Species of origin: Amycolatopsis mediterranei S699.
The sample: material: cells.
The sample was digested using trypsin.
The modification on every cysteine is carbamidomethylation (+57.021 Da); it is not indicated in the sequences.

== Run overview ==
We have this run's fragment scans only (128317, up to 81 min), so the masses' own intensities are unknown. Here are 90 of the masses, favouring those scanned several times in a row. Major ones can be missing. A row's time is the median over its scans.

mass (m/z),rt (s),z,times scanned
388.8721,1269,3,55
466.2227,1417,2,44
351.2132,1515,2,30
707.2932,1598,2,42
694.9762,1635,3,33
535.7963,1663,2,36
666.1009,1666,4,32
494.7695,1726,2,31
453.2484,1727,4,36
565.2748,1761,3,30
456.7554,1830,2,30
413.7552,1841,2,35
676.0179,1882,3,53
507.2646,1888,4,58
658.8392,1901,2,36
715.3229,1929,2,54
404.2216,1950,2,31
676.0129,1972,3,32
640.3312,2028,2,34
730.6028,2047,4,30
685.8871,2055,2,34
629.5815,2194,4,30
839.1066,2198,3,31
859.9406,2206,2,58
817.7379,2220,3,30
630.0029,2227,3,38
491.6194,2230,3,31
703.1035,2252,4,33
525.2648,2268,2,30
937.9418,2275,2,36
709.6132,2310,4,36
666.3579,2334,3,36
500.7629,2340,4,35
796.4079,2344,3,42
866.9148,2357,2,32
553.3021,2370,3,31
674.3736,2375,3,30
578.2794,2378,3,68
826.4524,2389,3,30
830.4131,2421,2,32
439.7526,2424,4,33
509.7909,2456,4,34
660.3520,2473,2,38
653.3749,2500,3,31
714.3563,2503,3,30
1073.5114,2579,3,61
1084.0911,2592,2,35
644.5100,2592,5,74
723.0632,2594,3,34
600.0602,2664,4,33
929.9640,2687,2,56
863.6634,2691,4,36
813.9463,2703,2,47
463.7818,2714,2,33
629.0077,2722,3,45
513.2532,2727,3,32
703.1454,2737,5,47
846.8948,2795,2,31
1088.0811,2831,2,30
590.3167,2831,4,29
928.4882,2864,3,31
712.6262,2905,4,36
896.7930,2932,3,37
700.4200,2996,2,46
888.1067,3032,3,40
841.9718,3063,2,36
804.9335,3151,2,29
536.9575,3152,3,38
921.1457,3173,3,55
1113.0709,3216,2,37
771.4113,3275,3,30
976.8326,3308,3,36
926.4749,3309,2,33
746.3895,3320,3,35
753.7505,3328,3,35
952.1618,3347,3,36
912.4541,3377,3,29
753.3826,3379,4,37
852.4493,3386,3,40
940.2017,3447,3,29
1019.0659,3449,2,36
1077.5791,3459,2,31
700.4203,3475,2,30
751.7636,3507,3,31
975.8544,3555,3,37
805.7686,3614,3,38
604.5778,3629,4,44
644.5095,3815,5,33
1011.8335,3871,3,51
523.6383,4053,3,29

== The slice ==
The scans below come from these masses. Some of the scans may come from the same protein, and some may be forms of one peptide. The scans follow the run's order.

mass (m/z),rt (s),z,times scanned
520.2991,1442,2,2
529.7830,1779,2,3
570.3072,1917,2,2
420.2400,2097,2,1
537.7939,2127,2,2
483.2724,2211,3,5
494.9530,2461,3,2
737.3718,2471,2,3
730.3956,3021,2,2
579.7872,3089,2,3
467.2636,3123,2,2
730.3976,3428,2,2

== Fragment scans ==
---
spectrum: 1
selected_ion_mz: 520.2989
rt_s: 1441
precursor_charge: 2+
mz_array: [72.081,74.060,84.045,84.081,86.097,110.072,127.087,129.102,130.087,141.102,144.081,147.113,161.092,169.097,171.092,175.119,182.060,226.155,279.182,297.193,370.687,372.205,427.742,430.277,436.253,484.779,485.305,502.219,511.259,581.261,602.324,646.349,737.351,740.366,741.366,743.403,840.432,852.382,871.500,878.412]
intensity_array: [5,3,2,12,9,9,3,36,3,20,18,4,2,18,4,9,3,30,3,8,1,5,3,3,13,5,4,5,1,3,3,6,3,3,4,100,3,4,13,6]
Sequence: APKPSEIAAR [99%]
Source protein: RNA polymerase sigma factor (RAM_01460, A0A9R0NQK0)
Peak labels:
84.05  Imm-E-H2O
84.08  Imm-K-NH3
86.10  Imm-L/I
141.10  a2
169.10  b2
175.12  y1
226.16  internal-PK
279.18  b3-H2O
297.19  b3
372.21  y7 2+
427.74  y8-NH3 2+
430.28  y4
436.25  y8 2+
484.78  y9 2+
646.35  y6
743.40  y7
871.50  y8

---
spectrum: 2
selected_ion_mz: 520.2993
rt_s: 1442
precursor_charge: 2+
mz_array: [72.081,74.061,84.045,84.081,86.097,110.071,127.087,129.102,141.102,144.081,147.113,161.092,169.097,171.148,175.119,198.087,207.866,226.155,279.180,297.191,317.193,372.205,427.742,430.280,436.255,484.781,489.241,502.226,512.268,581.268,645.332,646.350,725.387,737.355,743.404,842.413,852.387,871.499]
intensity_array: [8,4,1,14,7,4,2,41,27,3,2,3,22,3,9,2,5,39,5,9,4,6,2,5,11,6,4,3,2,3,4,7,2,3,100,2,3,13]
The same precursor as scan 1 and at about the same time. The peaks in common include that scan's y1, y4, y6, y7, y7 2+, y8, y8 2+ and y9 2+.
Sequence: APKPSEIAAR [99%]
Source protein: RNA polymerase sigma factor (RAM_01460, A0A9R0NQK0)
Peak labels:
84.05  Imm-E-H2O
84.08  Imm-K-NH3
86.10  Imm-L/I
141.10  a2
169.10  b2
175.12  y1
226.16  internal-PK
279.18  b3-H2O
297.19  b3
317.19  y3
372.21  y7 2+
427.74  y8-NH3 2+
430.28  y4
436.26  y8 2+
484.78  y9 2+
646.35  y6
725.39  y7-H2O
743.40  y7
871.50  y8

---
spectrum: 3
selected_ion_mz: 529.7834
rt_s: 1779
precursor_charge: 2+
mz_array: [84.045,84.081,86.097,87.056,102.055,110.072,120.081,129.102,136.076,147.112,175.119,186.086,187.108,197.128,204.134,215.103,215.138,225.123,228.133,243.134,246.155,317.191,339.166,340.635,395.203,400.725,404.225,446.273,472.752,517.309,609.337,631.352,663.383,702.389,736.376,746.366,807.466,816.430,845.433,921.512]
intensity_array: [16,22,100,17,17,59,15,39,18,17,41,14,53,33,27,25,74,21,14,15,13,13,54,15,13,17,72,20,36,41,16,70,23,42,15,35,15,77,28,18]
Sequence: ELNANISAAR [99%]
Source protein: RNA polymerase sigma factor (RAM_01460, A0A9R0NQK0)
Peak labels:
84.05  Imm-E-H2O
86.10  Imm-L/I
87.06  Imm-N
102.06  a1
175.12  y1
186.09  internal-NA
215.14  a2
225.12  b2-H2O
228.13  internal-LN
243.13  b2
246.16  y2
317.19  y3
339.17  b3-H2O
404.23  y4
517.31  y5
631.35  y6
702.39  y7
816.43  y8

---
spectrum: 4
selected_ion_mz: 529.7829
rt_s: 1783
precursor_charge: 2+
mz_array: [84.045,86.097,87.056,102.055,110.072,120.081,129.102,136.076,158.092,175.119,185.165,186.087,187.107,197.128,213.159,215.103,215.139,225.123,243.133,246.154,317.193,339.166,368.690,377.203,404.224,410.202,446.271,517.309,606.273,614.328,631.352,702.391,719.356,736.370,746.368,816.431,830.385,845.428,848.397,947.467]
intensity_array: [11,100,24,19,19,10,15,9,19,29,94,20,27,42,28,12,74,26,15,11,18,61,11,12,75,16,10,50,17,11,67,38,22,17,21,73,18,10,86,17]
The same precursor as scan 3 and at about the same time. Shared peaks include scan 3's y1, y2, y3, y4, y5, y6, y7 and y8.
Sequence: ELNANISAAR [99%]
Source protein: RNA polymerase sigma factor (RAM_01460, A0A9R0NQK0)
Peak labels:
84.05  Imm-E-H2O
86.10  Imm-L/I
87.06  Imm-N
102.06  a1
158.09  y1-NH3
175.12  y1
186.09  internal-NA
215.14  a2
225.12  b2-H2O
243.13  b2
246.15  y2
317.19  y3
339.17  b3-H2O
404.22  y4
410.20  b4-H2O
517.31  y5
614.33  y6-NH3
631.35  y6
702.39  y7
816.43  y8
Apparently also in the isolation window: LVELNDTEK, charge 2, m/z 530.78; its peaks: b2 213.16, y3 377.20, y5 606.27, y6 719.36, y7 848.40, y8 947.47

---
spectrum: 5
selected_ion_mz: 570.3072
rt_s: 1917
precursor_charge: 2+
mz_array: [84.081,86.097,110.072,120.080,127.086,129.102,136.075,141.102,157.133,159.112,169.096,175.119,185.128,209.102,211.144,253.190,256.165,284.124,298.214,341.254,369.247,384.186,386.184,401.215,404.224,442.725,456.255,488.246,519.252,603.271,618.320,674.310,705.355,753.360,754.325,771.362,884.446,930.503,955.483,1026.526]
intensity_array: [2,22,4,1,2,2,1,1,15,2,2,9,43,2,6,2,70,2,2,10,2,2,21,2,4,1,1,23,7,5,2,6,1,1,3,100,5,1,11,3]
Sequence: LAALPADSPER [99%]
Source protein: RNA polymerase sigma factor (RAM_01460, A0A9R0NQK0)
Peak labels:
86.10  Imm-L/I
141.10  internal-PA-CO
157.13  a2
169.10  internal-PA
175.12  y1
185.13  b2
211.14  internal-LP
256.17  b3
284.12  internal-PAD
341.25  a4
369.25  b4
384.19  y3-NH3
386.18  y7 2+
401.22  y3
442.73  y8 2+
488.25  y4
603.27  y5
674.31  y6
771.36  y7
884.45  y8
955.48  y9
1026.53  y10

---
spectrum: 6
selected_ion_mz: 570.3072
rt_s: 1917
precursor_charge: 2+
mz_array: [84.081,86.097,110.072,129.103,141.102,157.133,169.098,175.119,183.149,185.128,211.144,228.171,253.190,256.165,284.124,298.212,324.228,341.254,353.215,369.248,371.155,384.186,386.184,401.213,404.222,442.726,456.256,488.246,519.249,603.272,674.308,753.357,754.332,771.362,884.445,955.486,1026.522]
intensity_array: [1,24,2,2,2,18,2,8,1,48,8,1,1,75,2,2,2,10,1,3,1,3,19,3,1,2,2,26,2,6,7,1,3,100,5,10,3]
Same precursor as scan 5 and at about the same time. The peaks in common include scan 5's y5, y6, y7, y7 2+, y8, y8 2+, y9 and y10.
Sequence: LAALPADSPER [99%]
Source protein: RNA polymerase sigma factor (RAM_01460, A0A9R0NQK0)
Peak labels:
86.10  Imm-L/I
141.10  internal-PA-CO
157.13  a2
169.10  internal-PA
175.12  y1
183.15  internal-LP-CO
185.13  b2
211.14  internal-LP
228.17  a3
256.17  b3
284.12  internal-PAD
341.25  a4
353.22  internal-AALP
369.25  b4
371.16  internal-PADS
384.19  y3-NH3
386.18  y7 2+
401.21  y3
442.73  y8 2+
488.25  y4
603.27  y5
674.31  y6
753.36  y7-H2O
754.33  y7-NH3
771.36  y7
884.45  y8
955.49  y9
1026.52  y10

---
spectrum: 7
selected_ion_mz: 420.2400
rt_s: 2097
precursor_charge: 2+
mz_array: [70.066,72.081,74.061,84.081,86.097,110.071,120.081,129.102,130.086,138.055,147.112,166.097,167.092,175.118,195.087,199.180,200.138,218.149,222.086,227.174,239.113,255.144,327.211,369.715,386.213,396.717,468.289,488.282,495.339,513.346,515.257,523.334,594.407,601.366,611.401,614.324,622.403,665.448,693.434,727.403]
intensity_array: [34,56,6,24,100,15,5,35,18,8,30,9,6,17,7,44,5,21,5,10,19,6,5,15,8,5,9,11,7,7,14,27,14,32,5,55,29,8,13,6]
Sequence: THLELAR [98%]
Source protein: RNA polymerase sigma factor (RAM_01460, A0A9R0NQK0)
Peak labels:
74.06  a1
86.10  Imm-L/I
110.07  Imm-H
175.12  y1
239.11  b2
369.72  y6 2+
488.28  y4
601.37  y5
Apparently also in the isolation window: GRLPVVAK, charge 2, m/z 420.28; its peaks: y1 147.11, y2 218.15, b3 327.21, b5 523.33, b6 622.40, b7 693.43

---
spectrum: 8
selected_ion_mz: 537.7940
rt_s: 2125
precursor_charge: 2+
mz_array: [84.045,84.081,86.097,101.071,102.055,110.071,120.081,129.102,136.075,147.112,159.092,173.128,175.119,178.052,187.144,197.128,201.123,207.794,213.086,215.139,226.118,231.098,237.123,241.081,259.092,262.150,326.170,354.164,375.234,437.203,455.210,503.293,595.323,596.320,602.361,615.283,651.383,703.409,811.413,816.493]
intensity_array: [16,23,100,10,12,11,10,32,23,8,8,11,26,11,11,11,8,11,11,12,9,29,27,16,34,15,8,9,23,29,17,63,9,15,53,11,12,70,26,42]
Sequence: EELTVQLSR [99%]
Source protein: RNA polymerase sigma factor (RAM_01460, A0A9R0NQK0)
Peak labels:
84.05  Imm-E-H2O
86.10  Imm-L/I
101.07  Imm-Q
102.06  a1
173.13  internal-TV-CO
175.12  y1
187.14  internal-LT-CO
197.13  internal-LT-H2O
201.12  internal-TV
215.14  internal-LT
231.10  a2
241.08  b2-H2O
259.09  b2
262.15  y2
354.16  b3-H2O
375.23  y3
455.21  b4-H2O
503.29  y4
602.36  y5
703.41  y6
816.49  y7

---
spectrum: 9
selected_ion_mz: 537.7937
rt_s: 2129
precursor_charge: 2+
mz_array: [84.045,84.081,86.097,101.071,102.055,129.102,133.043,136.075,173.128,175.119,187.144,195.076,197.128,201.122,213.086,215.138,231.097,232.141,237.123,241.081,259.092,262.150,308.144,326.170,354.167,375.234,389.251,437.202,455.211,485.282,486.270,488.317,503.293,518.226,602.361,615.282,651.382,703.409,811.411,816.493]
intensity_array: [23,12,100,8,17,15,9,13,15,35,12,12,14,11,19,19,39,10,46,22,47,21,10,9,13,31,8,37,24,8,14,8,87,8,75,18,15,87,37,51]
The same precursor as scan 8 and at about the same time. The peaks in common include that scan's b2, y1, y2, y3, y4, y5, y6 and y7.
Sequence: EELTVQLSR [99%]
Source protein: RNA polymerase sigma factor (RAM_01460, A0A9R0NQK0)
Peak labels:
84.05  Imm-E-H2O
86.10  Imm-L/I
101.07  Imm-Q
102.06  a1
173.13  internal-TV-CO
175.12  y1
187.14  internal-LT-CO
197.13  internal-LT-H2O
201.12  internal-TV
215.14  internal-LT
231.10  a2
241.08  b2-H2O
259.09  b2
262.15  y2
354.17  b3-H2O
375.23  y3
455.21  b4-H2O
485.28  y4-H2O
486.27  y4-NH3
503.29  y4
602.36  y5
703.41  y6
816.49  y7

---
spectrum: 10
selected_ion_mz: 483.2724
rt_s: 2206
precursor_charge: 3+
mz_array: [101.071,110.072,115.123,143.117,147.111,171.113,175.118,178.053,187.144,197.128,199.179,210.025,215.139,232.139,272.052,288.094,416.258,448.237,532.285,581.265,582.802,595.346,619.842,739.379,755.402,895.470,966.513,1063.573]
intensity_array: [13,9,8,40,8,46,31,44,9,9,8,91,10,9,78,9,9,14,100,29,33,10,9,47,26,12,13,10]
Sequence: unidentified

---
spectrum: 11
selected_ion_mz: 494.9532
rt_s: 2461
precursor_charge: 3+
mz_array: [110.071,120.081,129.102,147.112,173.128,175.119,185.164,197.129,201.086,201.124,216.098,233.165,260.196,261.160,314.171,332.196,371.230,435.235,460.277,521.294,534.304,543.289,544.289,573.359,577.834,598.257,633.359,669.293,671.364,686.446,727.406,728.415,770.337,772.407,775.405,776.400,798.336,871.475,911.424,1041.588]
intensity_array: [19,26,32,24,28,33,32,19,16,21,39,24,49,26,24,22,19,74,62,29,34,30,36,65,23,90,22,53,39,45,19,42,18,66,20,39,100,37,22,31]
Sequence: LSQLGLVTHVPYR [99%]
Source protein: Manganese transport regulator (RAM_43100, A0A9R0P6E8)
Peak labels:
110.07  Imm-H
173.13  a2
175.12  y1
201.12  b2
371.23  internal-GLVT
435.24  y3
521.29  y9 2+
534.30  y4
577.83  y10 2+
633.36  y11-NH3 2+
671.36  y5
772.41  y6
871.48  y7
1041.59  y9
Apparently also in the isolation window: NRPDDAELLAELK, charge 3, m/z 495.26; its peaks: y1 147.11, y2 260.20, y4 460.28, y5 573.36, b5 598.26, b6 669.29, y6 686.45, b7 798.34, b8 911.42

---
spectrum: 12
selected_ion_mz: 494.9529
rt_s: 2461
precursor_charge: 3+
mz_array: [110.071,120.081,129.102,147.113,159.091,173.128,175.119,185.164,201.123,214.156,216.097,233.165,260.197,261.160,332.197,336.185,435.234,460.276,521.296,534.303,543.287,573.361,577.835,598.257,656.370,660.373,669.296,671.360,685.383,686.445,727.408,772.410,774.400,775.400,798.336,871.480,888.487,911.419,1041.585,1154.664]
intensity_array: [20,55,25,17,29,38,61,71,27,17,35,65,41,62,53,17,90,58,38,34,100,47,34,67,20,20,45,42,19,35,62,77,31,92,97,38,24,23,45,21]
Same precursor as scan 11 and at about the same time. Recurring here: that scan's y3, y4, y5, y6, y7, y9, y9 2+ and y10 2+.
Sequence: LSQLGLVTHVPYR [99%]
Source protein: Manganese transport regulator (RAM_43100, A0A9R0P6E8)
Peak labels:
110.07  Imm-H
173.13  a2
175.12  y1
201.12  b2
336.19  y5 2+
435.23  y3
521.30  y9 2+
534.30  y4
577.84  y10 2+
671.36  y5
685.38  y12 2+
772.41  y6
871.48  y7
1041.59  y9
1154.66  y10
Apparently also in the isolation window: NRPDDAELLAELK, charge 3, m/z 495.26; its peaks: y1 147.11, y2 260.20, y4 460.28, y5 573.36, b5 598.26, b6 669.30, y6 686.45, b7 798.34, b8 911.42

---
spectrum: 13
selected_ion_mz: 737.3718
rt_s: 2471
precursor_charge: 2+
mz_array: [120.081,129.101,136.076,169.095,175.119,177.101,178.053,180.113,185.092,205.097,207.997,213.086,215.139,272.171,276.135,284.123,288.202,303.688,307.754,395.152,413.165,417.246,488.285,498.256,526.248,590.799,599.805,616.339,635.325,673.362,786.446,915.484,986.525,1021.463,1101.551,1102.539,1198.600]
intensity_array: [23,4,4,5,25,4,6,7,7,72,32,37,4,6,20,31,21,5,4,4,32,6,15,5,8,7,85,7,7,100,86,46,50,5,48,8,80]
Sequence: FGAPDAELGQAELR [99%]
Source protein: RNA polymerase sigma factor (RAM_01460, A0A9R0NQK0)
Peak labels:
120.08  Imm-F
175.12  y1
177.10  a2
185.09  internal-PD-CO
205.10  b2
213.09  internal-PD
276.14  b3
284.12  internal-APD
288.20  y2
413.17  internal-PDAE
417.25  y3
488.29  y4
526.25  internal-PDAEL
590.80  y11-H2O 2+
599.81  y11 2+
616.34  y5
635.33  y12 2+
673.36  y6
786.45  y7
915.48  y8
986.53  y9
1101.55  y10
1198.60  y11

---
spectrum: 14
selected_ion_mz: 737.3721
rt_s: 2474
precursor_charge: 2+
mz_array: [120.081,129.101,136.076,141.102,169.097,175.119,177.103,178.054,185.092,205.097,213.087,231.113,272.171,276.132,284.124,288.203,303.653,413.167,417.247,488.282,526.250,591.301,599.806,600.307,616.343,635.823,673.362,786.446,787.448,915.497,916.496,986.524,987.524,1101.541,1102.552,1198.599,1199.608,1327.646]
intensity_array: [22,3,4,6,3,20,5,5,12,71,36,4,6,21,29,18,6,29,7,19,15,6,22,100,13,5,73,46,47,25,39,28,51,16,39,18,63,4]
The same precursor as scan 13 and at about the same time. Recurring here: that scan's y5, y6, y7, y8, y9, y10, y11 and y11 2+.
Sequence: FGAPDAELGQAELR [99%]
Source protein: RNA polymerase sigma factor (RAM_01460, A0A9R0NQK0)
Peak labels:
120.08  Imm-F
141.10  internal-AP-CO
169.10  internal-AP
175.12  y1
177.10  a2
185.09  internal-PD-CO
205.10  b2
213.09  internal-PD
276.13  b3
284.12  internal-APD
288.20  y2
413.17  internal-PDAE
417.25  y3
488.28  y4
526.25  internal-PDAEL
591.30  y11-NH3 2+
599.81  y11 2+
616.34  y5
673.36  y6
786.45  y7
787.45  y7 13C
915.50  y8
986.52  y9
1101.54  y10
1198.60  y11

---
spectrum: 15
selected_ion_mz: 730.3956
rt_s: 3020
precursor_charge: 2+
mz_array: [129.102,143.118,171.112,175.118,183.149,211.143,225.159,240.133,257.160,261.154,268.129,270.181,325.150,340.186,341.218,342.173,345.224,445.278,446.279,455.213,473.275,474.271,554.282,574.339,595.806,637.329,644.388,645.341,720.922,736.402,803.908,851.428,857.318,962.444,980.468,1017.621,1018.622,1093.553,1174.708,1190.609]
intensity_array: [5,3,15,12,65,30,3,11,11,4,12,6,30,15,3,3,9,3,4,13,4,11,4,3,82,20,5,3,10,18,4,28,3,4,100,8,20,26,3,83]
Sequence: LGVPIEDVYEGLR [99%]
Source protein: RNA polymerase sigma factor (RAM_01460, A0A9R0NQK0)
Peak labels:
143.12  a2
171.11  b2
175.12  y1
183.15  internal-PI-CO
211.14  internal-PI
270.18  b3
340.19  internal-PIE
345.22  y3
455.21  internal-PIED
474.27  y4
554.28  internal-PIEDV
595.81  y10 2+
637.33  y5
645.34  y11 2+
736.40  y6
851.43  y7
980.47  y8
1093.55  y9
1190.61  y10

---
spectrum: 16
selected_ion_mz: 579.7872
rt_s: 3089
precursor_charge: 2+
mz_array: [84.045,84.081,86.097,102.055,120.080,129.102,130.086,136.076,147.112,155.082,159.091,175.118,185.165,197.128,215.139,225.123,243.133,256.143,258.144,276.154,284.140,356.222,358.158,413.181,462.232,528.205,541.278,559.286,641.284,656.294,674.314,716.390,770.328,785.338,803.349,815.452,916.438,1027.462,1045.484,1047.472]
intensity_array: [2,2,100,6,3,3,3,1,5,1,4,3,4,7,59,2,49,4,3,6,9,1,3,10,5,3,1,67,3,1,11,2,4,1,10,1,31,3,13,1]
Sequence: unidentified

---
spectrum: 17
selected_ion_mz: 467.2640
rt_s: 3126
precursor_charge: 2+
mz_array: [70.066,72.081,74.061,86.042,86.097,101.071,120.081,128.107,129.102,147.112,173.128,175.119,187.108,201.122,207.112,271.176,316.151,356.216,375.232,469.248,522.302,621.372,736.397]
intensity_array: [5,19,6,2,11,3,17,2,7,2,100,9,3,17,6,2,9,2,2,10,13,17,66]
Sequence: unidentified

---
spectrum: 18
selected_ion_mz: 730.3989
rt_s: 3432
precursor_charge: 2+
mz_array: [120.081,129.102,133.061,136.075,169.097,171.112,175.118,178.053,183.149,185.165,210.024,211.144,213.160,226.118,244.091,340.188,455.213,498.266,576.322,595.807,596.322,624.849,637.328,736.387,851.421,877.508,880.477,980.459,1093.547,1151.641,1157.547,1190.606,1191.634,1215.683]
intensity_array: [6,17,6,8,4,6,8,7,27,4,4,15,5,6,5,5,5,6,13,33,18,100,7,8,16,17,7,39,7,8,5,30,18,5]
The same precursor as scan 15, but 7 min later. The peaks in common include that scan's y1, y5, y6, y7, y8, y9, y10 and y10 2+.
Sequence: LGVPIEDVYEGLR [90%]
Source protein: RNA polymerase sigma factor (RAM_01460, A0A9R0NQK0)
Peak labels:
136.08  Imm-Y
171.11  b2
175.12  y1
340.19  internal-PIE
455.21  internal-PIED
595.81  y10 2+
637.33  y5
736.39  y6
851.42  y7
980.46  y8
1093.55  y9
1190.61  y10

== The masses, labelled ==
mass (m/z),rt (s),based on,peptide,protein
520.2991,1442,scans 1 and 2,APKPSEIAAR,RNA polymerase sigma factor (A0A9R0NQK0)
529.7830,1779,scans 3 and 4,ELNANISAAR,RNA polymerase sigma factor (A0A9R0NQK0)
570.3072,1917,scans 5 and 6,LAALPADSPER,RNA polymerase sigma factor (A0A9R0NQK0)
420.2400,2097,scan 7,THLELAR,RNA polymerase sigma factor (A0A9R0NQK0)
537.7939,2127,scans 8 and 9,EELTVQLSR,RNA polymerase sigma factor (A0A9R0NQK0)
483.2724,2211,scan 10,unlabelled,-
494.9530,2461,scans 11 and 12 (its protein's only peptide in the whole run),LSQLGLVTHVPYR,Manganese transport regulator (A0A9R0P6E8) (rests on one peptide)
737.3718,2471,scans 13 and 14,FGAPDAELGQAELR,RNA polymerase sigma factor (A0A9R0NQK0)
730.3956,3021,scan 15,LGVPIEDVYEGLR,RNA polymerase sigma factor (A0A9R0NQK0)
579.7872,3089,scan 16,unlabelled,-
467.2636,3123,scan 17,unlabelled,-
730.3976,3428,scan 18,LGVPIEDVYEGLR,RNA polymerase sigma factor (A0A9R0NQK0)

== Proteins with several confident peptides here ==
- Scans 1, 2, 3, 4, 5, 6, 7, 8, 9, 13, 14, 15 and 18: 7 peptides of RNA polymerase sigma factor (RAM_01460, A0A9R0NQK0). These scans cover residues 21-31, 41-47, 117-158 and 180-193 of its 259 residues.